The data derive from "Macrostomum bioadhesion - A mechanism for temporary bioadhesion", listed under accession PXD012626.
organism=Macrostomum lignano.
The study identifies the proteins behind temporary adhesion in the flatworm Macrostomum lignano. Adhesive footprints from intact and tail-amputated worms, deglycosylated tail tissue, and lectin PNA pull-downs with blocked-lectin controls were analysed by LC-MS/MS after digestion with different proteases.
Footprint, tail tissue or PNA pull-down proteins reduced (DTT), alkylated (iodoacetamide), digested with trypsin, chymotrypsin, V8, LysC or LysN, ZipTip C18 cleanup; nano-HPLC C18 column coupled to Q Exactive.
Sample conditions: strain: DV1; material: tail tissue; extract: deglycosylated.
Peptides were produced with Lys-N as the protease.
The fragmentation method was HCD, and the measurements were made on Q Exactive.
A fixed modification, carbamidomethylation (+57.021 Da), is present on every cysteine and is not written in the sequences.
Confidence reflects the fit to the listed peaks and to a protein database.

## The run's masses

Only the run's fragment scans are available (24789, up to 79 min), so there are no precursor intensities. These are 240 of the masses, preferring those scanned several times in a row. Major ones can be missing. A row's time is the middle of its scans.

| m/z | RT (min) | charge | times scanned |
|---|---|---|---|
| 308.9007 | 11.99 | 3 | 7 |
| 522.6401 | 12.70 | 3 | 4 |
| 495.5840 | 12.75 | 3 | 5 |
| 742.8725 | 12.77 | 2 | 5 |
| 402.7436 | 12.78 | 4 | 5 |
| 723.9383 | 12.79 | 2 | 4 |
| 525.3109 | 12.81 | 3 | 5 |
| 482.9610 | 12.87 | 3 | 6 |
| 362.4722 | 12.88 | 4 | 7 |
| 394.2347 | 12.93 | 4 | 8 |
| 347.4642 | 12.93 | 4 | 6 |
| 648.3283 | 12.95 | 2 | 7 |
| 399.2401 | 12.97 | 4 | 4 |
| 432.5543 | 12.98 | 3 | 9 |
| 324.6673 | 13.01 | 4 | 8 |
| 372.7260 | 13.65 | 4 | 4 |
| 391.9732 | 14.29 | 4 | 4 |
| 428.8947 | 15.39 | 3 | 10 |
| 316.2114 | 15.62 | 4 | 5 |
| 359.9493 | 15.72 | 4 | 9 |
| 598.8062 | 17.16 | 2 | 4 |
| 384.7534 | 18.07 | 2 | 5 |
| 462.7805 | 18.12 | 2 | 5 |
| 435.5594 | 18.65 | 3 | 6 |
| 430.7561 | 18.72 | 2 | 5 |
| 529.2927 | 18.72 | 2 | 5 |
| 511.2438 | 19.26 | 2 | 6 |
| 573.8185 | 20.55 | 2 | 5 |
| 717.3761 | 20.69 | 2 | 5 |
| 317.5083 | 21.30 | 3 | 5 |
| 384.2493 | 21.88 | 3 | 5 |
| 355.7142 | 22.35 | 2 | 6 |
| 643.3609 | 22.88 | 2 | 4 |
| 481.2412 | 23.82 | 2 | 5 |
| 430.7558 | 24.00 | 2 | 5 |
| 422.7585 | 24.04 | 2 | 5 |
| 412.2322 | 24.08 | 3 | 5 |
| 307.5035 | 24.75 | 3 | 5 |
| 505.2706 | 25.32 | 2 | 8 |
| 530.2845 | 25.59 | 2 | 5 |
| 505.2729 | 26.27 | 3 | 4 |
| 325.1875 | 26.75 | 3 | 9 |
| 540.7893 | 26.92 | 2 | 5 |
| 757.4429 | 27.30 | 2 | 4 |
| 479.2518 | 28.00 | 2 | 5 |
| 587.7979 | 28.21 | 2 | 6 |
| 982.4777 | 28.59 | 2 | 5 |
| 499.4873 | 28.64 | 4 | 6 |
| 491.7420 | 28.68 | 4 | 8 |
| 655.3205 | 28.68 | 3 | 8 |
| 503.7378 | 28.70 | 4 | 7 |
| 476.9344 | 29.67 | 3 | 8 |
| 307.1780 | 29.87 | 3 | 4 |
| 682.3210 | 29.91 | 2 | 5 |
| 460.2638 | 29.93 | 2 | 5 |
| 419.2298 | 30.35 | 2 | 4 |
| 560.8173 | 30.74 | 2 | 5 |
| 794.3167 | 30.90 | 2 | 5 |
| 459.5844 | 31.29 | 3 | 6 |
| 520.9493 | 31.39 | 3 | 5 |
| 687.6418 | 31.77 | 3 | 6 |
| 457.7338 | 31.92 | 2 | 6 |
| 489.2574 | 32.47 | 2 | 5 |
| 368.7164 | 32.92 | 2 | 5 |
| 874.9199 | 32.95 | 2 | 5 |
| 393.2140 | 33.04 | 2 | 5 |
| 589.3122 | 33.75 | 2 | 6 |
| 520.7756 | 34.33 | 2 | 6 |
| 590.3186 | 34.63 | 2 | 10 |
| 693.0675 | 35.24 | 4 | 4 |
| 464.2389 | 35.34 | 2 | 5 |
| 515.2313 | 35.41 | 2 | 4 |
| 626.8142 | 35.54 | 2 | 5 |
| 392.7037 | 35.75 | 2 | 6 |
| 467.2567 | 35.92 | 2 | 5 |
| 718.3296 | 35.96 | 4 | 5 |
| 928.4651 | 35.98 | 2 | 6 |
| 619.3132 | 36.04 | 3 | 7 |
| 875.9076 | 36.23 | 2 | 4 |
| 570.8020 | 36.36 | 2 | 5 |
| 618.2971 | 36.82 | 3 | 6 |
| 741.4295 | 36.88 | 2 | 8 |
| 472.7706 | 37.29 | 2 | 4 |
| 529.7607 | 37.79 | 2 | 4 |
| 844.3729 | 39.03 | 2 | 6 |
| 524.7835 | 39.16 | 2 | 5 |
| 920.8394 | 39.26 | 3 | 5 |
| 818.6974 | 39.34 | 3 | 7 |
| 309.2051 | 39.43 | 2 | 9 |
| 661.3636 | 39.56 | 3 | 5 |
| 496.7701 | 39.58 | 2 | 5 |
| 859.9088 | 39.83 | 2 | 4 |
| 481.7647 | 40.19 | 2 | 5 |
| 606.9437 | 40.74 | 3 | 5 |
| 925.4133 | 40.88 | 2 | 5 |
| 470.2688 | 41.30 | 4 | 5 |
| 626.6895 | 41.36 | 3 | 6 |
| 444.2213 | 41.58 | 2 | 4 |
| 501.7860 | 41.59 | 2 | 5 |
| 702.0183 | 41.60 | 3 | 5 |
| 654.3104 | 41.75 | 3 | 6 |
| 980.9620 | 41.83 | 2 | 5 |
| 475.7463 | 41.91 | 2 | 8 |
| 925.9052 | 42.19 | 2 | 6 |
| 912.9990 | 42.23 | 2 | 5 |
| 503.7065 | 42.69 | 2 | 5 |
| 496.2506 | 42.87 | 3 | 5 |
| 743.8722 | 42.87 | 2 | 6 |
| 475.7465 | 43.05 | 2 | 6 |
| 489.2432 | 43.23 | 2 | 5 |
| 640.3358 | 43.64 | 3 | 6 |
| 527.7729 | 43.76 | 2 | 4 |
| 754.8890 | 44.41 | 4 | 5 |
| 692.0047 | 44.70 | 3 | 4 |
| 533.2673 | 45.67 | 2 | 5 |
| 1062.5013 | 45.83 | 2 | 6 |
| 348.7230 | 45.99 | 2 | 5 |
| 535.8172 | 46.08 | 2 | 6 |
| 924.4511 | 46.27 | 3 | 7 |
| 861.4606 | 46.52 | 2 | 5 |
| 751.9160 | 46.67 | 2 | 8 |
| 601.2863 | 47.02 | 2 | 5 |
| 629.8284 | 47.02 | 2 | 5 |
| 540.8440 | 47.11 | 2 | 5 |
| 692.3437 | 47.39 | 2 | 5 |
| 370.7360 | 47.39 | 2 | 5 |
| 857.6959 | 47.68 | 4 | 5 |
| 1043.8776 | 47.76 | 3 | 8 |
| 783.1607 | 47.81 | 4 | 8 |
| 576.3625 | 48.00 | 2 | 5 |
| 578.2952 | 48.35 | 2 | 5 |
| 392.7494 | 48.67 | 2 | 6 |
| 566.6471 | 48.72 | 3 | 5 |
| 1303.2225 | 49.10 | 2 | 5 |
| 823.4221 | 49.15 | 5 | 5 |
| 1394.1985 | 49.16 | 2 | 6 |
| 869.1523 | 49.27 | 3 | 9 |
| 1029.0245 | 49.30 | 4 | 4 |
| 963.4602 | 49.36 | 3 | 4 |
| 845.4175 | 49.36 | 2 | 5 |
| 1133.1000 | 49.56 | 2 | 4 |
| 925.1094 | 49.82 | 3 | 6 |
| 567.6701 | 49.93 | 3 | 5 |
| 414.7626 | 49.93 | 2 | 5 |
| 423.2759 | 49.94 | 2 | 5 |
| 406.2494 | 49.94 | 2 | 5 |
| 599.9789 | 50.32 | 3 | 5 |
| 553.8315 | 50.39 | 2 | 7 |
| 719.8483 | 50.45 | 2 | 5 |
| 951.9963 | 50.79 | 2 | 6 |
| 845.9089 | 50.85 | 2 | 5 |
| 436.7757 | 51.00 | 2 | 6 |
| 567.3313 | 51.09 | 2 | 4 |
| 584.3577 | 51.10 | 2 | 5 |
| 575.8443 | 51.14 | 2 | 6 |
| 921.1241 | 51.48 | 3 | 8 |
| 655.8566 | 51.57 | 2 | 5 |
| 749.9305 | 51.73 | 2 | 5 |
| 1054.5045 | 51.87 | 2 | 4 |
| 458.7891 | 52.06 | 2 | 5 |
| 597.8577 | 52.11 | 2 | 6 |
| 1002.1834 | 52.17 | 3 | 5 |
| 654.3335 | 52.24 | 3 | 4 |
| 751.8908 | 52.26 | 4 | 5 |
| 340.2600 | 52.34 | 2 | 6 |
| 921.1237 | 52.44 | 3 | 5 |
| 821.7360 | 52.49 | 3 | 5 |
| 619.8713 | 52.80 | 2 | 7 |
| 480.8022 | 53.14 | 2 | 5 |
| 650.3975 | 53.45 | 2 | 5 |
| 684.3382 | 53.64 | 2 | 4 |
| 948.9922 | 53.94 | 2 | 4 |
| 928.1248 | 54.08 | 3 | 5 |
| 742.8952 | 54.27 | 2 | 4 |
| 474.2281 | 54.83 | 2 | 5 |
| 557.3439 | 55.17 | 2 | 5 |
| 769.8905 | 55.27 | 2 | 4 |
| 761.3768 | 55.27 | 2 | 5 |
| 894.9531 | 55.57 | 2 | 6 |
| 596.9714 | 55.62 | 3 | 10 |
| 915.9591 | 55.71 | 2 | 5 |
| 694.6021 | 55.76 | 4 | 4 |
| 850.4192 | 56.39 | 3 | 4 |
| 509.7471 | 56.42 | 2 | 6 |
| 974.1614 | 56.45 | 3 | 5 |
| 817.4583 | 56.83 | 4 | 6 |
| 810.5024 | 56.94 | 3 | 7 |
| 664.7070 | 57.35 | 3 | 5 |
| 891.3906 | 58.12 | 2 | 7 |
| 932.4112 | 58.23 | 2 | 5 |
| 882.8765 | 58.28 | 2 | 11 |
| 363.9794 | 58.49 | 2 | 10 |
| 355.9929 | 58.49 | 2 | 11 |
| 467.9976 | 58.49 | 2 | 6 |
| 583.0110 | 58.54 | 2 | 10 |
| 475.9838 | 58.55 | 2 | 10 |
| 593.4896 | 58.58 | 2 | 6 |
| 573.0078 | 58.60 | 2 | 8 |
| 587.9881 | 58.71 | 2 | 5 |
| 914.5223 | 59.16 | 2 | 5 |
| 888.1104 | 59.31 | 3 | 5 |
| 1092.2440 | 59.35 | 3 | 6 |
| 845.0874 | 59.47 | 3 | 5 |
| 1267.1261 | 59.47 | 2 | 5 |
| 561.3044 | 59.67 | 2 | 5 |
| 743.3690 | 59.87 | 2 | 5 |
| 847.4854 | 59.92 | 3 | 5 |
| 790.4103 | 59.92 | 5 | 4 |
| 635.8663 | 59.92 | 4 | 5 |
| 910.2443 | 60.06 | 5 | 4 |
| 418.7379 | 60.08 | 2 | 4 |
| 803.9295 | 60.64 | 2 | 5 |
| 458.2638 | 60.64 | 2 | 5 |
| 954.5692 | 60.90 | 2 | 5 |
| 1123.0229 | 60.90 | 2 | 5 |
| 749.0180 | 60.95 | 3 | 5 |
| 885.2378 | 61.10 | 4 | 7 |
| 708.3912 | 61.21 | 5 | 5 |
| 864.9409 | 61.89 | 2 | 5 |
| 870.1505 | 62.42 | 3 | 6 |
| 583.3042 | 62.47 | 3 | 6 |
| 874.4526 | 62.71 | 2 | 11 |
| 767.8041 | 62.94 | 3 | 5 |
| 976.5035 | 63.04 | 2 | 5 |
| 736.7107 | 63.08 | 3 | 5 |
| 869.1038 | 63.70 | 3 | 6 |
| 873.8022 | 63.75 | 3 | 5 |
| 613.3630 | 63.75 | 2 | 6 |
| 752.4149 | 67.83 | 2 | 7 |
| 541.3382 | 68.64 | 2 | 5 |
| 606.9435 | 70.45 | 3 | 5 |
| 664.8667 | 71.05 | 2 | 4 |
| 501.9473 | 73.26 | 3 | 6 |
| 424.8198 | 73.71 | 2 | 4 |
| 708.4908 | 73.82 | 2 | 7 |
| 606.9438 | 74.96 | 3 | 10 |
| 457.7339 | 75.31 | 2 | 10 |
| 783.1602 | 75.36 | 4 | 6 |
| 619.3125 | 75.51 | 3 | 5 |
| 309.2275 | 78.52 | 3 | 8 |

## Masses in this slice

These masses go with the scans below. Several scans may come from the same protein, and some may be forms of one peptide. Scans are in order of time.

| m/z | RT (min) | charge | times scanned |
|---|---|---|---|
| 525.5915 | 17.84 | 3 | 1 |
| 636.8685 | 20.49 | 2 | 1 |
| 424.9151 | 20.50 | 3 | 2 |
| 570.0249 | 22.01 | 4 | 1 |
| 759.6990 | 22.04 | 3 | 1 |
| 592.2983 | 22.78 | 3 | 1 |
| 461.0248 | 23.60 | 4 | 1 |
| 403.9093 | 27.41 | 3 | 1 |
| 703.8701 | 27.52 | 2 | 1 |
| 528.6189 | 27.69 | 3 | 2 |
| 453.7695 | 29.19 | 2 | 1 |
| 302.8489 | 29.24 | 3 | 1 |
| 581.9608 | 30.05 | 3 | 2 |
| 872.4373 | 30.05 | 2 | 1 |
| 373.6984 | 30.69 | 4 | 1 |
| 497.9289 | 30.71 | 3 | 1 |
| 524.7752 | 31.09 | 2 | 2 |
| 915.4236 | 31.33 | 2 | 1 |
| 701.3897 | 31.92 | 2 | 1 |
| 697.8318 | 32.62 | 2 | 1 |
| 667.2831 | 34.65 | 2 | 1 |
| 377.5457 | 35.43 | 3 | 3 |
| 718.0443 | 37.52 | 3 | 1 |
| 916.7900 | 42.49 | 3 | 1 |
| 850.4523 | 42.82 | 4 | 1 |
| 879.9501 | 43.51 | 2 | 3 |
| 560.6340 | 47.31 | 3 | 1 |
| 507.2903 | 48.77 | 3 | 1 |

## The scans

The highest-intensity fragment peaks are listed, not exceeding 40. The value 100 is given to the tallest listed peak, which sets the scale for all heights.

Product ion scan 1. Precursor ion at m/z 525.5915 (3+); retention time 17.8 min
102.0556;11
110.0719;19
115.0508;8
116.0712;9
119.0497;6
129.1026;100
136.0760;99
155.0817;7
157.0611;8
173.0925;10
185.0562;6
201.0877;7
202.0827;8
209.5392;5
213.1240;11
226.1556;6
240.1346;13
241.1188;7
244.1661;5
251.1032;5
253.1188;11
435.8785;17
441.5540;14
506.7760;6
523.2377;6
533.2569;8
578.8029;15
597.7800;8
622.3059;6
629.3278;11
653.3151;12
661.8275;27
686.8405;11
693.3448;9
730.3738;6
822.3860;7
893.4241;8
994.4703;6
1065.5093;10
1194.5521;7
Matched peaks: 253.1188 is y2 | 661.8275 is b13++ | 240.1346 is b2-H2O | 241.1188 is b2-NH3 | 653.3151 is b13-NH3++ | 102.0556 is immonium E | 110.0719 is immonium H | 136.0760 is immonium Y
Peptide: KEATAEAVRHGGDYA (tentative)
From: Receptor expression-enhancing protein (A0A1I8HXC2), if the peptide is right

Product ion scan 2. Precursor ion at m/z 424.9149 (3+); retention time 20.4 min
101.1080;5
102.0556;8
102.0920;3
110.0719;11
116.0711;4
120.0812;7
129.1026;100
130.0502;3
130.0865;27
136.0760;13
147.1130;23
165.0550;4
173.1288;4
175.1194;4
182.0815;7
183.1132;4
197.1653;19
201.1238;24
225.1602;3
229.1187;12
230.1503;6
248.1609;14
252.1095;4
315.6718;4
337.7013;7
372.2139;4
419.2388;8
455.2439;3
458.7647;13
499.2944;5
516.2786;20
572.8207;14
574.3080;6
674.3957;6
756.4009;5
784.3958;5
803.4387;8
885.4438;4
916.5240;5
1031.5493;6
Matched peaks: 147.1130 is y1 | 248.1609 is y2 | 674.3957 is y6 | 337.7013 is y6++ | 803.4387 is y7 | 916.5240 is y8 | 458.7647 is y8++ | 1031.5493 is y9 | 516.2786 is y9++ | 572.8207 is y10++ | 129.1026 is y1-H2O | 130.0865 is y1-NH3 | 230.1503 is y2-H2O | 116.0711 is y2-NH3++ | 225.1602 is b2-NH3 | 455.2439 is b8-NH3++ | 101.1080 is a1 | 419.2388 is parent-NH3+++ | 102.0556 is immonium E
Peptide: KIDLENRGVTK (confident)
From: Ras-related protein Rab-7b (A0A1I8HID6)

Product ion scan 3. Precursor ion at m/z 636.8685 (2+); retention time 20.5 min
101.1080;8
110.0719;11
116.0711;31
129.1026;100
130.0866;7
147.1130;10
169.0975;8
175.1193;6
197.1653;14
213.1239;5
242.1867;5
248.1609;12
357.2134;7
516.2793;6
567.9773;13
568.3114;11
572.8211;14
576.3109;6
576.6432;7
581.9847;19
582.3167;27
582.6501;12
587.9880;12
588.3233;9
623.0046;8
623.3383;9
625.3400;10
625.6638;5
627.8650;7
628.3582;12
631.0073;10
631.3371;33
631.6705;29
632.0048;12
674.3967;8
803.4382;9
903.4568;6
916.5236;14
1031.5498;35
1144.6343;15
Same neutral mass as scan 2, at another charge and at about the same time. Shared peaks include that scan's y1, y2, y6, y7, y8, y9, y9++ and y10++.
Matched peaks: 147.1130 is y1 | 248.1609 is y2 | 674.3967 is y6 | 803.4382 is y7 | 916.5236 is y8 | 1031.5498 is y9 | 516.2793 is y9++ | 1144.6343 is y10 | 572.8211 is y10++ | 242.1867 is b2 | 357.2134 is b3 | 129.1026 is y1-H2O | 130.0866 is y1-NH3 | 582.3167 is b5-NH3 | 101.1080 is a1 | 627.8650 is parent-H2O++ | 628.3582 is parent-NH3++
Peptide: KIDLENRGVTK (confident)
From: Ras-related protein Rab-7b (A0A1I8HID6)

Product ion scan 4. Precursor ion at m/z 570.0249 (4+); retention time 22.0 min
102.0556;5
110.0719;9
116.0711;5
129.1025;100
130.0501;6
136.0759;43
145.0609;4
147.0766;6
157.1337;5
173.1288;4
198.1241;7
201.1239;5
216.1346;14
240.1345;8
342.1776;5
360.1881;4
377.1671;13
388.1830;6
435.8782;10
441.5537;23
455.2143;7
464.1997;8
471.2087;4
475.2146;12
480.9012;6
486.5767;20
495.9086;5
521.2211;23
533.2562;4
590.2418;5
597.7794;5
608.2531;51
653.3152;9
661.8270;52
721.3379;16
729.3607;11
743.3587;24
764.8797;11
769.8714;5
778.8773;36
Matched peaks: 377.1671 is y3 | 464.1997 is y4 | 521.2211 is y5 | 608.2531 is y6 | 721.3379 is y7 | 661.8270 is b13++ | 441.5537 is b13+++ | 743.3587 is b14++ | 495.9086 is b14+++ | 778.8773 is b15++ | 590.2418 is y6-H2O | 240.1345 is b2-H2O | 653.3152 is b13-NH3++ | 769.8714 is b15-H2O++ | 145.0609 is int(SG) | 173.1288 is int(LS-CO) | 198.1241 is int(SK-H2O) | 201.1239 is int(LS) | 216.1346 is int(SK) | 360.1881 is int(SGSK) | 388.1830 is int(GSKD) | 102.0556 is immonium E | 110.0719 is immonium H | 136.0759 is immonium Y
Peptide: KEATAEAVRHGGDYALSGSKDD (fairly confident)
From: Receptor expression-enhancing protein (A0A1I8HXC2)

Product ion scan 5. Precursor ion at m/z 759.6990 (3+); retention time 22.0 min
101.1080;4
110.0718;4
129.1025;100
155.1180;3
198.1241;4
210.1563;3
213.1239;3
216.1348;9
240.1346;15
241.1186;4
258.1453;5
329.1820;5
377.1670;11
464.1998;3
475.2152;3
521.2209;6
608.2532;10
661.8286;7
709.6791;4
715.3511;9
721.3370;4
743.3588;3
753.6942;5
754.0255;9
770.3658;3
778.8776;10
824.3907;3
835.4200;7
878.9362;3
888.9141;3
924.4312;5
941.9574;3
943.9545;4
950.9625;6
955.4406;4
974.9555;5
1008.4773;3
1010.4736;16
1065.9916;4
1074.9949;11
Same neutral mass as scan 4, at another charge and at about the same time. The peaks in common include scan 4's b13++, b14++, b15++, y3, y4, y5, y6 and y7.
Matched peaks: 377.1670 is y3 | 464.1998 is y4 | 521.2209 is y5 | 608.2532 is y6 | 721.3370 is y7 | 955.4406 is y9 | 824.3907 is y16++ | 888.9141 is y17++ | 924.4312 is y18++ | 974.9555 is y19++ | 1010.4736 is y20++ | 1074.9949 is y21++ | 258.1453 is b2 | 329.1820 is b3 | 661.8286 is b13++ | 743.3588 is b14++ | 778.8776 is b15++ | 835.4200 is b16++ | 878.9362 is b17++ | 950.9625 is b19++ | 1065.9916 is y21-H2O++ | 240.1346 is b2-H2O | 241.1186 is b2-NH3 | 770.3658 is b15-NH3++ | 941.9574 is b19-H2O++ | 101.1080 is a1 | 753.6942 is parent-H2O+++ | 754.0255 is parent-NH3+++ | 198.1241 is int(SK-H2O) | 216.1348 is int(SK) | 110.0718 is immonium H
Peptide: KEATAEAVRHGGDYALSGSKDD (confident)
From: Receptor expression-enhancing protein (A0A1I8HXC2)

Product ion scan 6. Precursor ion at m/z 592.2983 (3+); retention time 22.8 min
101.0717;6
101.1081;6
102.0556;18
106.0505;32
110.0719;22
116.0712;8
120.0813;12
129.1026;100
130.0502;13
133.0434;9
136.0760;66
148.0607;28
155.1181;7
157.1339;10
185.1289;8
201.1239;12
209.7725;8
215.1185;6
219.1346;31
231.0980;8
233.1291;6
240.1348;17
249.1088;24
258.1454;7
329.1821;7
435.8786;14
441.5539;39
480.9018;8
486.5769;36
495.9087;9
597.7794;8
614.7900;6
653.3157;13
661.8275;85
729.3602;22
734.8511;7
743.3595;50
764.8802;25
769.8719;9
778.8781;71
Against scan 4, the neutral mass is about 502.20 Da lighter. The peaks in common include scan 4's b13++, b14++ and b15++. Shifted by that mass: scan 4's y6 to 106.0505 (y1 here), y7 to 219.1346 (y2 here).
Matched peaks: 106.0505 is y1 | 219.1346 is y2 | 258.1454 is b2 | 329.1821 is b3 | 661.8275 is b13++ | 743.3595 is b14++ | 778.8781 is b15++ | 201.1239 is y2-H2O | 240.1348 is b2-H2O | 653.3157 is b13-NH3++ | 734.8511 is b14-NH3++ | 769.8719 is b15-H2O++ | 101.1081 is a1 | 157.1339 is int(AL-CO) | 185.1289 is int(AL) | 102.0556 is immonium E | 110.0719 is immonium H | 136.0760 is immonium Y
Peptide: KEATAEAVRHGGDYALS (fairly confident)
From: Receptor expression-enhancing protein (A0A1I8HXC2)

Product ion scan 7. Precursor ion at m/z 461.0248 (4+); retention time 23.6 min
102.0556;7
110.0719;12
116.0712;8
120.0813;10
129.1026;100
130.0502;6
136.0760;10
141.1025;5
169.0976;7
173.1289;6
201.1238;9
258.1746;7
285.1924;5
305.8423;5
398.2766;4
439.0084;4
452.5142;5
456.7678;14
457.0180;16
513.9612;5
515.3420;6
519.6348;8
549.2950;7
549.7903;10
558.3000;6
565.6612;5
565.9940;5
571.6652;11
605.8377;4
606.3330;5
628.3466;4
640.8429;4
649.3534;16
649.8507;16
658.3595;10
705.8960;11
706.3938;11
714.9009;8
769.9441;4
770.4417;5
Matched peaks: 515.3420 is y4 | 258.1746 is y4++ | 305.8423 is y7+++ | 558.3000 is y9++ | 658.3595 is y11++ | 714.9009 is y12++ | 519.6348 is y13+++ | 571.6652 is y15+++ | 285.1924 is b3 | 549.2950 is y9-H2O++ | 549.7903 is y9-NH3++ | 605.8377 is y10-H2O++ | 606.3330 is y10-NH3++ | 649.3534 is y11-H2O++ | 649.8507 is y11-NH3++ | 705.8960 is y12-H2O++ | 706.3938 is y12-NH3++ | 769.9441 is y13-H2O++ | 770.4417 is y13-NH3++ | 169.0976 is b2-NH3 | 456.7678 is parent-NH3++++ | 173.1289 is int(LS-CO) | 201.1238 is int(LS) | 398.2766 is int(GVKL) | 102.0556 is immonium E | 457.0180 is parent-NH3++++ iso1
Peptide: KGVKLSIAEERDRRLA (fairly confident)
From: S4 RNA-binding domain-containing protein (A0A1I8J519)

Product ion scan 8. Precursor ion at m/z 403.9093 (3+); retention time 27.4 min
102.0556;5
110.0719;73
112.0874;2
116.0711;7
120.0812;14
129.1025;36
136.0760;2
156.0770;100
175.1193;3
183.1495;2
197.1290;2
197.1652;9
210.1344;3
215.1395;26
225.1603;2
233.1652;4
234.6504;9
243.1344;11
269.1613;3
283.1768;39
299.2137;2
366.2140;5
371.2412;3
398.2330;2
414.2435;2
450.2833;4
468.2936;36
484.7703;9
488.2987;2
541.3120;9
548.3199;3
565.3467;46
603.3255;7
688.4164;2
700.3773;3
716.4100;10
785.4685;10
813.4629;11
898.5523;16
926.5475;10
Matched peaks: 156.0770 is y1 | 269.1613 is y2 | 366.2140 is y3 | 484.7703 is y8++ | 541.3120 is y9++ | 225.1603 is b2-NH3 | 371.2412 is b3-H2O | 414.2435 is b7-NH3++ | 398.2330 is parent-NH3+++ | 488.2987 is int(LFAR) | 102.0556 is immonium E | 110.0719 is immonium H | 112.0874 is immonium R-NH3 | 120.0812 is immonium F
Peptide: KLFARVEPLH (confident)
From: Uncharacterized protein (BOX15_Mlig003161g10, A0A267E4Y0)

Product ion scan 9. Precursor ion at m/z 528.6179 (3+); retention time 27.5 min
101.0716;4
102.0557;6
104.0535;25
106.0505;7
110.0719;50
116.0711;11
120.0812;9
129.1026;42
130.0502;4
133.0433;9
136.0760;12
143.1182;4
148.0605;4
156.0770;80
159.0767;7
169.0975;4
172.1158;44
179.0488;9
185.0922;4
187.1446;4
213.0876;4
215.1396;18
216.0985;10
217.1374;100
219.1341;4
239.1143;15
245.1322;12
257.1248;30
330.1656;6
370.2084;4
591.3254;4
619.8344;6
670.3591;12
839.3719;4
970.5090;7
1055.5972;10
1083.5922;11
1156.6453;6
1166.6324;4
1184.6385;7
Matched peaks: 156.0770 is y1 | 257.1248 is y2 | 370.2084 is y3 | 591.3254 is y12++ | 619.8344 is y13++ | 670.3591 is y14++ | 245.1322 is b2 | 239.1143 is y2-H2O | 217.1374 is a2 | 159.0767 is int(TG) | 187.1446 is int(IT-CO) | 215.1396 is int(IT) | 216.0985 is int(NT) | 104.0535 is immonium M | 110.0719 is immonium H
Peptide: MITGGANTGRVGVITH (fairly confident)
From: S4 RNA-binding domain-containing protein (A0A1I8J519)

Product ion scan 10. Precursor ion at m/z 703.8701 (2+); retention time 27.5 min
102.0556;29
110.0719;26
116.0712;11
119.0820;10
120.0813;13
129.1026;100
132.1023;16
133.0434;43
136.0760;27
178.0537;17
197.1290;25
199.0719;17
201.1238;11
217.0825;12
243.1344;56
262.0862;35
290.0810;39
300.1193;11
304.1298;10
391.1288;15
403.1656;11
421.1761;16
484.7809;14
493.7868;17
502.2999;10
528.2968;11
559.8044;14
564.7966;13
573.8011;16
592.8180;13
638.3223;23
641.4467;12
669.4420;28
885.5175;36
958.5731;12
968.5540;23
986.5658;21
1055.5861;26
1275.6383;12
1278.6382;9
Matched peaks: 132.1023 is y1 | 421.1761 is y3 | 1278.6382 is y11 | 669.4420 is b6 | 885.5175 is b8 | 986.5658 is b9 | 493.7868 is b9++ | 573.8011 is b10++ | 1275.6383 is b11 | 638.3223 is b11++ | 243.1344 is y2-H2O | 403.1656 is y3-H2O | 968.5540 is b9-H2O | 484.7809 is b9-H2O++ | 564.7966 is b10-H2O++ | 641.4467 is a6 | 958.5731 is a9 | 391.1288 is int(ETC) | 102.0556 is immonium E | 133.0434 is immonium C(cam)
Peptide: KTARVLSETCEI (confident)
From: RNase H domain-containing protein (A0A1I8FVG9)

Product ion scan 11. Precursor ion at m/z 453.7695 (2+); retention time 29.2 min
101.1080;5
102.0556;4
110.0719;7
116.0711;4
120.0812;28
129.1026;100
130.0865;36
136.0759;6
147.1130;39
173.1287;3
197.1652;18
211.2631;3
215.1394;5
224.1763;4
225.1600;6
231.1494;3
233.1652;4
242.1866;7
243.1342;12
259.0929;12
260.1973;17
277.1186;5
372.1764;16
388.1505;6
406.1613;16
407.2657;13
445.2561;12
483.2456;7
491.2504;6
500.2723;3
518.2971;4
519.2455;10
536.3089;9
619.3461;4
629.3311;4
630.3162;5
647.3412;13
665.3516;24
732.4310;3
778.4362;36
Matched peaks: 147.1130 is y1 | 260.1973 is y2 | 407.2657 is y3 | 536.3089 is y4 | 665.3516 is y5 | 778.4362 is y6 | 242.1866 is b2 | 500.2723 is b4 | 647.3412 is b5 | 129.1026 is y1-H2O | 130.0865 is y1-NH3 | 518.2971 is y4-H2O | 224.1763 is b2-H2O | 225.1600 is b2-NH3 | 483.2456 is b4-NH3 | 629.3311 is b5-H2O | 630.3162 is b5-NH3 | 101.1080 is a1 | 619.3461 is a5 | 445.2561 is parent-NH3++ | 215.1394 is int(LE-CO) | 243.1342 is int(LE) | 259.0929 is int(EE) | 277.1186 is int(EF) | 372.1764 is int(LEE) | 388.1505 is int(EEF-H2O) | 406.1613 is int(EEF) | 519.2455 is int(LEEF) | 102.0556 is immonium E | 120.0812 is immonium F
Peptide: KLEEFLK (confident)
From: Receptor expression-enhancing protein (A0A1I8HXC2)

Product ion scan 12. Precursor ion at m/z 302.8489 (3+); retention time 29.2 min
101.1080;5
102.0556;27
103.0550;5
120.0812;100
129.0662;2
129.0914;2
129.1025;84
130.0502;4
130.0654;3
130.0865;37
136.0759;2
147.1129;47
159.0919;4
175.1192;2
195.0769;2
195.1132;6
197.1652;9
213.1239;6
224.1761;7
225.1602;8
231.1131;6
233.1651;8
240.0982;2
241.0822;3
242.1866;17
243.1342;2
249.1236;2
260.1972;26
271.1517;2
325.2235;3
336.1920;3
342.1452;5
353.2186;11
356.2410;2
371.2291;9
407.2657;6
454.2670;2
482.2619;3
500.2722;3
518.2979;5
The same neutral mass as scan 11, in a different charge state and at about the same time. The peaks in common include that scan's b2, b4, y1, y2 and y3.
Matched peaks: 147.1129 is y1 | 260.1972 is y2 | 407.2657 is y3 | 242.1866 is b2 | 371.2291 is b3 | 500.2722 is b4 | 129.1025 is y1-H2O | 130.0865 is y1-NH3 | 518.2979 is y4-H2O | 224.1761 is b2-H2O | 225.1602 is b2-NH3 | 353.2186 is b3-H2O | 482.2619 is b4-H2O | 101.1080 is a1 | 243.1342 is int(LE) | 102.0556 is immonium E | 120.0812 is immonium F
Peptide: KLEEFLK (confident)
From: Receptor expression-enhancing protein (A0A1I8HXC2)

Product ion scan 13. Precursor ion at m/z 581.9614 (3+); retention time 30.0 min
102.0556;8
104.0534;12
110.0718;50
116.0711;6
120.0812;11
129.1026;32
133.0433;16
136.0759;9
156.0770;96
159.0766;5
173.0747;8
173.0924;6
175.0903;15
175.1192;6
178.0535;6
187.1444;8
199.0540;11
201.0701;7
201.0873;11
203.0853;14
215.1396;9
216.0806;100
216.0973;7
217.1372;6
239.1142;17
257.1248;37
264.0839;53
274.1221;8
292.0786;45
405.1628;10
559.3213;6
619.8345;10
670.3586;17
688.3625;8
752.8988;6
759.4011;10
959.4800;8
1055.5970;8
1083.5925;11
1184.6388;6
Compared with scan 9, the neutral mass is about 160.03 Da heavier. The peaks in common include scan 9's y1, y2, y13++ and y14++. Shifted by that mass: that scan's b2 to 405.1628 (b3 here).
Matched peaks: 156.0770 is y1 | 257.1248 is y2 | 619.8345 is y13++ | 670.3586 is y14++ | 292.0786 is b2 | 405.1628 is b3 | 239.1142 is y2-H2O | 133.0433 is a1 | 264.0839 is a2 | 159.0766 is int(TG) | 187.1444 is int(IT-CO) | 215.1396 is int(IT) | 216.0973 is int(NT) | 104.0534 is immonium M | 110.0718 is immonium H
Peptide: CMITGGANTGRVGVITH (fairly confident)
From: S4 RNA-binding domain-containing protein (A0A1I8J519)

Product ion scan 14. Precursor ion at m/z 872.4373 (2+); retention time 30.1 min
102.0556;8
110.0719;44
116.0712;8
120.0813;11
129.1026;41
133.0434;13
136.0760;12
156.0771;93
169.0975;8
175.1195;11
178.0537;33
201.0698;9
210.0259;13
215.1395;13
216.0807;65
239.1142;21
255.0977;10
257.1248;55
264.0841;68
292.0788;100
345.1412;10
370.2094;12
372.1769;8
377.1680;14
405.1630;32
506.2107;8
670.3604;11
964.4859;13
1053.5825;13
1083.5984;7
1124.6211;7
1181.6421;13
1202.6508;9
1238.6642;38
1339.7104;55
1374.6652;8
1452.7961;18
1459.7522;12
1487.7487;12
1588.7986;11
The same neutral mass as scan 13, at another charge and at about the same time. The peaks in common include scan 13's b2, b3, y1, y2 and y14++.
Matched peaks: 156.0771 is y1 | 257.1248 is y2 | 370.2094 is y3 | 1053.5825 is y10 | 1124.6211 is y11 | 1181.6421 is y12 | 1238.6642 is y13 | 1339.7104 is y14 | 670.3604 is y14++ | 1452.7961 is y15 | 292.0788 is b2 | 405.1630 is b3 | 506.2107 is b4 | 1374.6652 is b14 | 1487.7487 is b15 | 1588.7986 is b16 | 239.1142 is y2-H2O | 133.0434 is a1 | 264.0841 is a2 | 377.1680 is a3 | 1459.7522 is a15 | 215.1395 is int(IT) | 110.0719 is immonium H
Peptide: CMITGGANTGRVGVITH (confident)
From: S4 RNA-binding domain-containing protein (A0A1I8J519)

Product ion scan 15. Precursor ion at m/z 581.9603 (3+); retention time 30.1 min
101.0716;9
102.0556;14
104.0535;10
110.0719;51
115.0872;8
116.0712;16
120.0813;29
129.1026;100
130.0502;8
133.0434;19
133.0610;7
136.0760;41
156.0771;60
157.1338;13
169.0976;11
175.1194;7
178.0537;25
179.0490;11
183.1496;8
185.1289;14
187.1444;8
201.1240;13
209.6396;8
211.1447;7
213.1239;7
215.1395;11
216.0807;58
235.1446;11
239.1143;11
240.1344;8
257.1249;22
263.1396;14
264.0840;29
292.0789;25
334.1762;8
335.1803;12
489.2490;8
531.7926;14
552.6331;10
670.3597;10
Same neutral mass as scan 14, at another charge and at about the same time. The peaks in common include scan 14's b2, y1, y2 and y14++.
Matched peaks: 156.0771 is y1 | 257.1249 is y2 | 235.1446 is y4++ | 670.3597 is y14++ | 292.0789 is b2 | 239.1143 is y2-H2O | 133.0434 is a1 | 264.0840 is a2 | 104.0535 is immonium M | 110.0719 is immonium H
Peptide: CMITGGANTGRVGVITH (fairly confident)
From: S4 RNA-binding domain-containing protein (A0A1I8J519)

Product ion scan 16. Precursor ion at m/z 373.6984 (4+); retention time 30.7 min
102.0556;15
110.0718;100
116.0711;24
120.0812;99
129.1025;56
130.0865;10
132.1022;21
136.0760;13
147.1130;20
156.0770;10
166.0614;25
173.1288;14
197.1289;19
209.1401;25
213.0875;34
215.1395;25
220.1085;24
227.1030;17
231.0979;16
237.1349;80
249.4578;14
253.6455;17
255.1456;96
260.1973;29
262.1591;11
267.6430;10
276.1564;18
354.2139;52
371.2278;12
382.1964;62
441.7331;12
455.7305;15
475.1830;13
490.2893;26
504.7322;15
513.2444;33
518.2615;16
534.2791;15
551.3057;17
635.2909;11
Matched peaks: 255.1456 is y2 | 354.2139 is y3 | 551.3057 is b4 | 276.1564 is b4++ | 382.1964 is b6++ | 455.7305 is b7++ | 513.2444 is b8++ | 237.1349 is y2-H2O | 534.2791 is b4-NH3 | 267.6430 is b4-NH3++ | 504.7322 is b8-NH3++ | 213.0875 is int(PD) | 475.1830 is int(PDFD) | 102.0556 is immonium E | 110.0718 is immonium H | 120.0812 is immonium F
Peptide: KERHPDFDIVHV (confident)
From: S4 RNA-binding domain-containing protein (A0A1I8J519)

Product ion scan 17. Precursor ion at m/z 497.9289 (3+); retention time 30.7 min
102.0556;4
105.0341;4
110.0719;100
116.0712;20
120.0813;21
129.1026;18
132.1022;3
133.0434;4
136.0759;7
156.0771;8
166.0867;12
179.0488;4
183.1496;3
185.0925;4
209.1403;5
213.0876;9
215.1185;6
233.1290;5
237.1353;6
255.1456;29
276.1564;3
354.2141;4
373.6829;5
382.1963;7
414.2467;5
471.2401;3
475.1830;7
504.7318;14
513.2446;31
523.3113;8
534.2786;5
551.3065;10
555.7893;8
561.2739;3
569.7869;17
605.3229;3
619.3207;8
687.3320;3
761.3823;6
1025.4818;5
Same neutral mass as scan 16, in a different charge state and at about the same time. The peaks in common include scan 16's b4, b4++, b6++, b8++, y2 and y3.
Matched peaks: 255.1456 is y2 | 354.2141 is y3 | 471.2401 is y8++ | 414.2467 is b3 | 551.3065 is b4 | 276.1564 is b4++ | 382.1963 is b6++ | 1025.4818 is b8 | 513.2446 is b8++ | 569.7869 is b9++ | 619.3207 is b10++ | 237.1353 is y2-H2O | 534.2786 is b4-NH3 | 373.6829 is b6-NH3++ | 504.7318 is b8-NH3++ | 561.2739 is b9-NH3++ | 523.3113 is a4 | 185.0925 is int(PD-CO) | 213.0876 is int(PD) | 475.1830 is int(PDFD) | 687.3320 is int(PDFDIV) | 102.0556 is immonium E | 110.0719 is immonium H | 120.0813 is immonium F
Peptide: KERHPDFDIVHV (confident)
From: S4 RNA-binding domain-containing protein (A0A1I8J519)

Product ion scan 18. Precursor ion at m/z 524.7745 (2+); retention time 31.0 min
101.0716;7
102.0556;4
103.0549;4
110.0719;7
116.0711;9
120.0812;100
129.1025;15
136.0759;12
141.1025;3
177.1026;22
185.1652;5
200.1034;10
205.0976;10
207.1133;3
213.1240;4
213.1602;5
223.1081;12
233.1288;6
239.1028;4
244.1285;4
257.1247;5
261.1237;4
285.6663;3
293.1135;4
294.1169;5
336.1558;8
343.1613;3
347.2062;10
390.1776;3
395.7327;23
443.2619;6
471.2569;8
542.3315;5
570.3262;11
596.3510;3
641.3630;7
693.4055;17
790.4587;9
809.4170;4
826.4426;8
Matched peaks: 223.1081 is y2 | 244.1285 is b2 | 471.2569 is b4 | 570.3262 is b5 | 285.6663 is b5++ | 641.3630 is b6 | 826.4426 is b8 | 205.0976 is y2-H2O | 390.1776 is y4-H2O | 809.4170 is b8-NH3 | 443.2619 is a4 | 542.3315 is a5 | 257.1247 is int(AQG) | 343.1613 is int(DNI) | 101.0716 is immonium Q | 120.0812 is immonium F
Peptide: KDNIVAQGFG (confident)
From: Receptor expression-enhancing protein (A0A1I8HXC2)

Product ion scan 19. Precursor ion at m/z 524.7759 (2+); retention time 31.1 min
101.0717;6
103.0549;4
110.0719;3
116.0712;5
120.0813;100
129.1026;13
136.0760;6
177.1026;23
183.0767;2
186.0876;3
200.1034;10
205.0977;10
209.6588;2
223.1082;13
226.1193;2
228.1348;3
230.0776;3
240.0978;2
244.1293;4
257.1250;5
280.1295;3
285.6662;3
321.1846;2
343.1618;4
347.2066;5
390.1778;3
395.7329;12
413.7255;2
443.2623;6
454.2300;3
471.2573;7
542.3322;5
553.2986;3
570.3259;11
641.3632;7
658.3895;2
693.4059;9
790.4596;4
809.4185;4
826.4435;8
The same precursor as scan 18 and at about the same time. Recurring here: that scan's b2, b4, b5, b5++, b6, b8 and y2.
Matched peaks: 223.1082 is y2 | 280.1295 is y3 | 244.1293 is b2 | 471.2573 is b4 | 570.3259 is b5 | 285.6662 is b5++ | 641.3632 is b6 | 321.1846 is b6++ | 826.4435 is b8 | 413.7255 is b8++ | 205.0977 is y2-H2O | 390.1778 is y4-H2O | 226.1193 is b2-H2O | 454.2300 is b4-NH3 | 553.2986 is b5-NH3 | 809.4185 is b8-NH3 | 443.2623 is a4 | 542.3322 is a5 | 186.0876 is int(QG) | 200.1034 is int(AQ) | 228.1348 is int(NI) | 230.0776 is int(DN) | 257.1250 is int(AQG) | 343.1618 is int(DNI) | 101.0717 is immonium Q | 120.0813 is immonium F
Peptide: KDNIVAQGFG (confident)
From: Receptor expression-enhancing protein (A0A1I8HXC2)

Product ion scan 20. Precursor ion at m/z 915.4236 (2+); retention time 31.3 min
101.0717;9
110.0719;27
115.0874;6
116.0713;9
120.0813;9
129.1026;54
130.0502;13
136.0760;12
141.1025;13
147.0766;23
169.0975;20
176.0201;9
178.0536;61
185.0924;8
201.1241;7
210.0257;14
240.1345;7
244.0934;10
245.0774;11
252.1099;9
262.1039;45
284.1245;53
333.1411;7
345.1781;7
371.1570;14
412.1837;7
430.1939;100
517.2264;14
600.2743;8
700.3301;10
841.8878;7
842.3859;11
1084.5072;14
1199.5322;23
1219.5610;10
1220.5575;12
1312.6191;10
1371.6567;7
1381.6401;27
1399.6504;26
Matched peaks: 147.0766 is y1 | 262.1039 is y2 | 333.1411 is y3 | 430.1939 is y4 | 517.2264 is y5 | 1084.5072 is b9 | 1199.5322 is b10 | 600.2743 is b10++ | 1312.6191 is b11 | 1399.6504 is b12 | 700.3301 is b12++ | 841.8878 is b15++ | 130.0502 is y1-NH3 | 244.0934 is y2-H2O | 245.0774 is y2-NH3 | 412.1837 is y4-H2O | 1381.6401 is b12-H2O | 1371.6567 is a12 | 141.1025 is int(PA-CO) | 169.0975 is int(PA) | 185.0924 is int(SP) | 201.1241 is int(LS) | 284.1245 is int(PAD) | 371.1570 is int(SPAD) | 101.0717 is immonium Q | 120.0813 is immonium F | 136.0760 is immonium Y | 842.3859 is b15++ iso1
Peptide: KSYTGREFDDLSPADQ picked at isotope +1 (fairly confident)
From: Uncharacterized protein (BOX15_Mlig003161g10, A0A267E4Y0)

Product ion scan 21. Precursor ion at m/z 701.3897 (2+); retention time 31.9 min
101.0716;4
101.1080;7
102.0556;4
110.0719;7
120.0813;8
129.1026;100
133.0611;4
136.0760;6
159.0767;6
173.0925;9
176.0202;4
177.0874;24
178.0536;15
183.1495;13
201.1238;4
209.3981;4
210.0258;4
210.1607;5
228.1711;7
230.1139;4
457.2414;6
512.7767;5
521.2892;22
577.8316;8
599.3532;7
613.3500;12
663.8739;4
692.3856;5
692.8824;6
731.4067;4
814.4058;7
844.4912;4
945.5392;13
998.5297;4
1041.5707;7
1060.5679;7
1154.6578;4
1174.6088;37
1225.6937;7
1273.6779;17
Matched peaks: 177.0874 is y2 | 731.4067 is y7 | 844.4912 is y8 | 945.5392 is y9 | 1060.5679 is y10 | 1174.6088 is y11 | 1273.6779 is y12 | 228.1711 is b2 | 457.2414 is b4 | 1041.5707 is b9 | 521.2892 is b9++ | 1154.6578 is b10 | 577.8316 is b10++ | 1225.6937 is b11 | 613.3500 is b11++ | 663.8739 is b12++ | 159.0767 is y2-H2O | 230.1139 is y3-H2O | 210.1607 is b2-H2O | 512.7767 is b9-NH3++ | 101.1080 is a1 | 692.3856 is parent-H2O++ | 692.8824 is parent-NH3++ | 173.0925 is int(AT)
Peptide: KVNDTIRVDLATG (confident)
From: S4 RNA-binding domain-containing protein (A0A1I8J519)

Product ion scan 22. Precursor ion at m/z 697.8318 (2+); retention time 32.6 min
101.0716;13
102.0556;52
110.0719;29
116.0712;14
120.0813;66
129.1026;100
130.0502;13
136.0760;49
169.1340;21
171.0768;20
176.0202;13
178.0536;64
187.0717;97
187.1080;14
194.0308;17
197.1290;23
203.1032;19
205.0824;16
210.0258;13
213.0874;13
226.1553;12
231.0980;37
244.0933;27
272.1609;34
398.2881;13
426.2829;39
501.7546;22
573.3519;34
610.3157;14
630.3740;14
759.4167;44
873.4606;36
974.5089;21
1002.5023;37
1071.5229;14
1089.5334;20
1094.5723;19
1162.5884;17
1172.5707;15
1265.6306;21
Matched peaks: 205.0824 is y2 | 426.2829 is b4 | 573.3519 is b5 | 630.3740 is b6 | 759.4167 is b7 | 873.4606 is b8 | 1002.5023 is b9 | 501.7546 is b9++ | 1089.5334 is b10 | 187.0717 is y2-H2O | 1071.5229 is b10-H2O | 1172.5707 is b11-H2O | 398.2881 is a4 | 974.5089 is a9 | 102.0556 is immonium E | 120.0813 is immonium F
Peptide: RIGVFGENESTEG (confident)
From: Uncharacterized protein (BOX15_Mlig003161g10, A0A267E4Y0)

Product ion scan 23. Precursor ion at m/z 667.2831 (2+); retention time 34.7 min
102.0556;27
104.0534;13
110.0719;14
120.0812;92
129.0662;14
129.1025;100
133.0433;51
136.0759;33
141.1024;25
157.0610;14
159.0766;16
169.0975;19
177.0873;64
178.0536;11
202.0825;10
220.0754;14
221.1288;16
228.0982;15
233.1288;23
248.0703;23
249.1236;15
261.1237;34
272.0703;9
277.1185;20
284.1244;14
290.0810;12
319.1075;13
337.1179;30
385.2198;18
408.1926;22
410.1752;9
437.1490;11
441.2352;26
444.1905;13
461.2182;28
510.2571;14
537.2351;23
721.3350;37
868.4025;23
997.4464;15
Matched peaks: 177.0873 is y2 | 337.1179 is y3 | 461.2182 is b4 | 721.3350 is b6 | 868.4025 is b7 | 997.4464 is b8 | 159.0766 is y2-H2O | 319.1075 is y3-H2O | 444.1905 is b4-NH3 | 408.1926 is int(PYF) | 437.1490 is int(FEC) | 537.2351 is int(PYFE) | 102.0556 is immonium E | 104.0534 is immonium M | 120.0812 is immonium F | 133.0433 is immonium C(cam) | 136.0759 is immonium Y
Peptide: KSNMPYFECSA (confident)
From: Ras-related protein Rab-7b (A0A1I8HID6)

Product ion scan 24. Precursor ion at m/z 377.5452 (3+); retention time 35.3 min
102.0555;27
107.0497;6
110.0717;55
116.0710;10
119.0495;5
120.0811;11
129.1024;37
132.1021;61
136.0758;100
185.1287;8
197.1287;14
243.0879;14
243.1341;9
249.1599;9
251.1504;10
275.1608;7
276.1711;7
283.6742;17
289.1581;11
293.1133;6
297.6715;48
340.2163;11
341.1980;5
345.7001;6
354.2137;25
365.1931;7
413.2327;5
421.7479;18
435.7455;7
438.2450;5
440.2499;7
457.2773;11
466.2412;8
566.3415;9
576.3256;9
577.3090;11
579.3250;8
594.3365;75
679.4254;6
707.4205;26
Matched peaks: no assignments
Peptide: unidentified

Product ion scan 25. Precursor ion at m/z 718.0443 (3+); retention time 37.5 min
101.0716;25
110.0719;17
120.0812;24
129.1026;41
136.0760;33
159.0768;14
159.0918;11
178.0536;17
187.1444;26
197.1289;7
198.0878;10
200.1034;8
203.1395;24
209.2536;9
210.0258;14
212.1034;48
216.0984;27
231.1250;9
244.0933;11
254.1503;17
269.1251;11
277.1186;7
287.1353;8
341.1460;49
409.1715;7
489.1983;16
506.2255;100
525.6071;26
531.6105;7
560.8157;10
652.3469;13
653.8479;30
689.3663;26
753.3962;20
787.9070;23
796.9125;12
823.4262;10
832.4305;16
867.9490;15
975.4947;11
Matched peaks: 203.1395 is y2 | 560.8157 is b10++ | 653.8479 is b12++ | 689.3663 is b13++ | 753.3962 is b14++ | 796.9125 is b15++ | 832.4305 is b16++ | 867.9490 is b17++ | 975.4947 is b19++ | 787.9070 is b15-H2O++ | 823.4262 is b16-H2O++ | 269.1251 is int(AQS-H2O) | 287.1353 is int(AQS) | 101.0716 is immonium Q | 110.0719 is immonium H
Peptide: KHQARIDSALGEAQSAASQLA (fairly confident)
From: Receptor expression-enhancing protein (A0A1I8HXC2)

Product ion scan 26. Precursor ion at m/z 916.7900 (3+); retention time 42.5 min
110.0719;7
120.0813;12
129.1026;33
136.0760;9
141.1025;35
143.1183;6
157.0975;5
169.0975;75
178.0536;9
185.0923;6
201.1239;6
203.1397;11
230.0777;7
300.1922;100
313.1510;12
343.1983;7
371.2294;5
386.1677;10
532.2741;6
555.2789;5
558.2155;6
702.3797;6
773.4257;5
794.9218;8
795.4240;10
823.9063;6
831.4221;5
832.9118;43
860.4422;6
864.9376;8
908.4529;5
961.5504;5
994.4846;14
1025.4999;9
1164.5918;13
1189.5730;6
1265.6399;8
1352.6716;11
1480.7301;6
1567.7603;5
Matched peaks: 203.1397 is y2 | 300.1922 is y3 | 371.2294 is y4 | 794.9218 is b14++ | 860.4422 is b15++ | 1025.4999 is b19++ | 1189.5730 is b22++ | 230.0777 is int(GDG) | 386.1677 is int(DGVN) | 136.0760 is immonium Y | 795.4240 is b14++ iso1
Peptide: KIVEYLQRDGEVSAMTGDGVNDAPAL (tentative)
From: Uncharacterized protein (BOX15_Mlig003161g10, A0A267E4Y0), if the peptide is right

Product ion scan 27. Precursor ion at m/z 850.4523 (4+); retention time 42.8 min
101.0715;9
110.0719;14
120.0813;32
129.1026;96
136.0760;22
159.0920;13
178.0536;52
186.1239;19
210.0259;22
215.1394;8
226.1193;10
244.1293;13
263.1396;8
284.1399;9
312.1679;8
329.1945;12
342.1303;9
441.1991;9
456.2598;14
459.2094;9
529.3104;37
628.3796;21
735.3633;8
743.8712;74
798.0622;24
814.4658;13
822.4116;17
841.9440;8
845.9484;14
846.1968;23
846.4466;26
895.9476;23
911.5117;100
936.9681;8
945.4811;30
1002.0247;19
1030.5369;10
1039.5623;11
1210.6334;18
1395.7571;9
Matched peaks: 329.1945 is y3 | 529.3104 is y5 | 628.3796 is y6 | 814.4658 is y7 | 911.5117 is y8 | 456.2598 is y8++ | 1039.5623 is y9 | 1210.6334 is y11 | 1395.7571 is y13 | 244.1293 is b2 | 822.4116 is b15++ | 895.9476 is b16++ | 945.4811 is b17++ | 1002.0247 is b18++ | 1030.5369 is b19++ | 312.1679 is y3-NH3 | 226.1193 is b2-H2O | 936.9681 is b17-NH3++ | 845.9484 is parent-NH3++++ | 186.1239 is int(GK) | 284.1399 is int(PW) | 101.0715 is immonium Q | 110.0719 is immonium H | 120.0813 is immonium F | 159.0920 is immonium W | 846.1968 is parent-NH3++++ iso1 | 846.4466 is parent-NH3++++ iso2
Peptide: KDSLGHTFATRESNVFVIGKGNQPWVSLPRG picked at isotope +1 (fairly confident)
From: S4 RNA-binding domain-containing protein (A0A1I8J519)

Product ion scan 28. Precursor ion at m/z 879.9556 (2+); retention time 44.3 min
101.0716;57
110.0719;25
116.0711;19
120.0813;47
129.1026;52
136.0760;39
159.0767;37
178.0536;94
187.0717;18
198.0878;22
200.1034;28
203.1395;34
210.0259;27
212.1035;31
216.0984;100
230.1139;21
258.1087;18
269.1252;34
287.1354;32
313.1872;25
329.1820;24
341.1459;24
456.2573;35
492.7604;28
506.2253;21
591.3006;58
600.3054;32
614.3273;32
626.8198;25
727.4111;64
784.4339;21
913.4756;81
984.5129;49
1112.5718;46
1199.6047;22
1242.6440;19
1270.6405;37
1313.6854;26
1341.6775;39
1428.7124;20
Compared with scan 25, this peptide measures about 393.21 Da lighter. Shared peaks include scan 25's y2. Moved by the same mass, divided by the ion's charge: scan 25's b13++ to 492.7604 (b10++ here), b15++ to 600.3054 (b12++ here).
Matched peaks: 203.1395 is y2 | 456.2573 is b4 | 614.3273 is b6 | 727.4111 is b7 | 784.4339 is b8 | 913.4756 is b9 | 984.5129 is b10 | 492.7604 is b10++ | 1112.5718 is b11 | 1199.6047 is b12 | 600.3054 is b12++ | 1270.6405 is b13 | 1341.6775 is b14 | 1428.7124 is b15 | 313.1872 is y3-H2O | 591.3006 is b12-H2O++ | 626.8198 is b13-H2O++ | 1242.6440 is a13 | 1313.6854 is a14 | 159.0767 is int(SA) | 187.0717 is int(GE) | 198.0878 is int(QS-H2O) | 200.1034 is int(AQ) | 212.1035 is int(SAA-H2O) | 216.0984 is int(QS) | 230.1139 is int(SAA) | 258.1087 is int(GEA) | 269.1252 is int(AQS-H2O) | 287.1354 is int(AQS) | 329.1820 is int(SQL) | 101.0716 is immonium Q
Peptide: ARIDSALGEAQSAASQLA (confident)
From: Receptor expression-enhancing protein (A0A1I8HXC2)

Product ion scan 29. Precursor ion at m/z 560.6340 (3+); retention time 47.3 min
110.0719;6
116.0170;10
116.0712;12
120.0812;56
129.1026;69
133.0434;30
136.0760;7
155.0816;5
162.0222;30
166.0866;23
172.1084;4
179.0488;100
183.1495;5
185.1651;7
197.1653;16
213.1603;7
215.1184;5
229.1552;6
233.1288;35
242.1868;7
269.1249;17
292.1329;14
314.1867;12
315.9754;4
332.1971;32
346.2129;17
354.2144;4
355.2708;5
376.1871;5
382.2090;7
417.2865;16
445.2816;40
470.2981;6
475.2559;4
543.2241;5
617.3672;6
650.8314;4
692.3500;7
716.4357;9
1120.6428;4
Matched peaks: 179.0488 is y1 | 292.1329 is y2 | 242.1868 is b2 | 355.2708 is b3 | 470.2981 is b4 | 617.3672 is b5 | 716.4357 is b6 | 1120.6428 is b9 | 543.2241 is y5-NH3 | 269.1249 is int(PGN) | 376.1871 is int(IDF) | 382.2090 is int(PGNL) | 475.2559 is int(IDFV) | 120.0812 is immonium F | 133.0434 is immonium C(cam)
Peptide: KIIDFVKFEPGNLC (confident)
From: S4 RNA-binding domain-containing protein (A0A1I8J519)

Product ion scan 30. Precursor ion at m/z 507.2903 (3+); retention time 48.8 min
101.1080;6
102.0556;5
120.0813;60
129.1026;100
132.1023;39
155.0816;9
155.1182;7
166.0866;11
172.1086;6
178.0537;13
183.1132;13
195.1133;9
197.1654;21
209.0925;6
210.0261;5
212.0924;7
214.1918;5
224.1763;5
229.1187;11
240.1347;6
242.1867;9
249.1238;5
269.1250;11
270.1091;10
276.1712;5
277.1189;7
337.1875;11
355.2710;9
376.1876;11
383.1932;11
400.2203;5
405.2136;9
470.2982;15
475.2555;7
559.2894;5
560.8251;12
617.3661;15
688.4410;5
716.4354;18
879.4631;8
Against scan 29, this peptide measures about 160.03 Da lighter. Shared peaks include scan 29's b2, b3, b4, b5 and b6. Moved by the same mass: that scan's y2 to 132.1023 (y1 here).
Matched peaks: 132.1023 is y1 | 400.2203 is y4 | 242.1867 is b2 | 355.2710 is b3 | 470.2982 is b4 | 617.3661 is b5 | 716.4354 is b6 | 560.8251 is b9++ | 229.1187 is y2-NH3 | 383.1932 is y4-NH3 | 224.1763 is b2-H2O | 101.1080 is a1 | 214.1918 is a2 | 688.4410 is a6 | 155.0816 is int(PG) | 249.1238 is int(FE-CO) | 269.1250 is int(PGN) | 276.1712 is int(KF) | 277.1189 is int(FE) | 376.1876 is int(IDF) | 405.2136 is int(KFE) | 475.2555 is int(IDFV) | 102.0556 is immonium E | 120.0813 is immonium F
Peptide: KIIDFVKFEPGNL (confident)
From: S4 RNA-binding domain-containing protein (A0A1I8J519)

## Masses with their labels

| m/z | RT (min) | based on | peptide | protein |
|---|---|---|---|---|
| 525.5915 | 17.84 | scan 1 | KEATAEAVRHGGDYA (uncertain) | Receptor expression-enhancing protein (A0A1I8HXC2), if the peptide is right |
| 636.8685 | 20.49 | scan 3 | KIDLENRGVTK | Ras-related protein Rab-7b (A0A1I8HID6) |
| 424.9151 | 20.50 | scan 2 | KIDLENRGVTK | Ras-related protein Rab-7b (A0A1I8HID6) |
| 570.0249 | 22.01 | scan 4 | KEATAEAVRHGGDYALSGSKDD | Receptor expression-enhancing protein (A0A1I8HXC2) |
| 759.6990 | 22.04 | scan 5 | KEATAEAVRHGGDYALSGSKDD | Receptor expression-enhancing protein (A0A1I8HXC2) |
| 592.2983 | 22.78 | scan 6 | KEATAEAVRHGGDYALS | Receptor expression-enhancing protein (A0A1I8HXC2) |
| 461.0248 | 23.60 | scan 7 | KGVKLSIAEERDRRLA | S4 RNA-binding domain-containing protein (A0A1I8J519) |
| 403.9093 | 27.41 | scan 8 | KLFARVEPLH | Uncharacterized protein (A0A267E4Y0) |
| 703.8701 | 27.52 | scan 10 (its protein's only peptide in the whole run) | KTARVLSETCEI | RNase H domain-containing protein (A0A1I8FVG9) (rests on one peptide) |
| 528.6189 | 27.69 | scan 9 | MITGGANTGRVGVITH | S4 RNA-binding domain-containing protein (A0A1I8J519) |
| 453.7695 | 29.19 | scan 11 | KLEEFLK | Receptor expression-enhancing protein (A0A1I8HXC2) |
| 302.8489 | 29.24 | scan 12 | KLEEFLK | Receptor expression-enhancing protein (A0A1I8HXC2) |
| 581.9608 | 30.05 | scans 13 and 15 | CMITGGANTGRVGVITH | S4 RNA-binding domain-containing protein (A0A1I8J519) |
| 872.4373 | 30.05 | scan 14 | CMITGGANTGRVGVITH | S4 RNA-binding domain-containing protein (A0A1I8J519) |
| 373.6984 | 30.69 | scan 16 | KERHPDFDIVHV | S4 RNA-binding domain-containing protein (A0A1I8J519) |
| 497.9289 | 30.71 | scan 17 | KERHPDFDIVHV | S4 RNA-binding domain-containing protein (A0A1I8J519) |
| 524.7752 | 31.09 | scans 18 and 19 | KDNIVAQGFG | Receptor expression-enhancing protein (A0A1I8HXC2) |
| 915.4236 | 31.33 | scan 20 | KSYTGREFDDLSPADQ picked at isotope +1 | Uncharacterized protein (A0A267E4Y0) |
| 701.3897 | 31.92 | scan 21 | KVNDTIRVDLATG | S4 RNA-binding domain-containing protein (A0A1I8J519) |
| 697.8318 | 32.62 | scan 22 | RIGVFGENESTEG | Uncharacterized protein (A0A267E4Y0) |
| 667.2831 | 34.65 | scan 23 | KSNMPYFECSA | Ras-related protein Rab-7b (A0A1I8HID6) |
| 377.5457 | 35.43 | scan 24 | unknown | - |
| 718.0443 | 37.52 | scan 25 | KHQARIDSALGEAQSAASQLA | Receptor expression-enhancing protein (A0A1I8HXC2) |
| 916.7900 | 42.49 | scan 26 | KIVEYLQRDGEVSAMTGDGVNDAPAL (uncertain) | Uncharacterized protein (A0A267E4Y0), if the peptide is right |
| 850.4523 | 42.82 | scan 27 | KDSLGHTFATRESNVFVIGKGNQPWVSLPRG picked at isotope +1 | S4 RNA-binding domain-containing protein (A0A1I8J519) |
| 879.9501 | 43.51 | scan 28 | ARIDSALGEAQSAASQLA | Receptor expression-enhancing protein (A0A1I8HXC2) |
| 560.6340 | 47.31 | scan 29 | KIIDFVKFEPGNLC | S4 RNA-binding domain-containing protein (A0A1I8J519) |
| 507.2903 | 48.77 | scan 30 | KIIDFVKFEPGNL | S4 RNA-binding domain-containing protein (A0A1I8J519) |

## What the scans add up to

- Scans 2, 3 and 23: 2 peptides of Ras-related protein Rab-7b (A0A1I8HID6). These scans cover residues 350-360 and 370-380 of its 436 residues.
- Scans 4, 5, 6, 11, 12, 18, 19, 25 and 28: 6 peptides of Receptor expression-enhancing protein (A0A1I8HXC2). These scans cover residues 6-22 and 145-187 of its 187 residues. Scan 1 may belong here too.
- Scans 7, 9, 13, 14, 15, 16, 17, 21, 27, 29 and 30: 8 peptides of S4 RNA-binding domain-containing protein (A0A1I8J519). These scans cover residues 461-562 of its 794 residues.
- Scans 8, 20 and 22: 3 peptides of Uncharacterized protein (BOX15_Mlig003161g10, A0A267E4Y0). These scans cover residues 638-666 and 674-683 of its 1020 residues. Scan 26 may belong here too.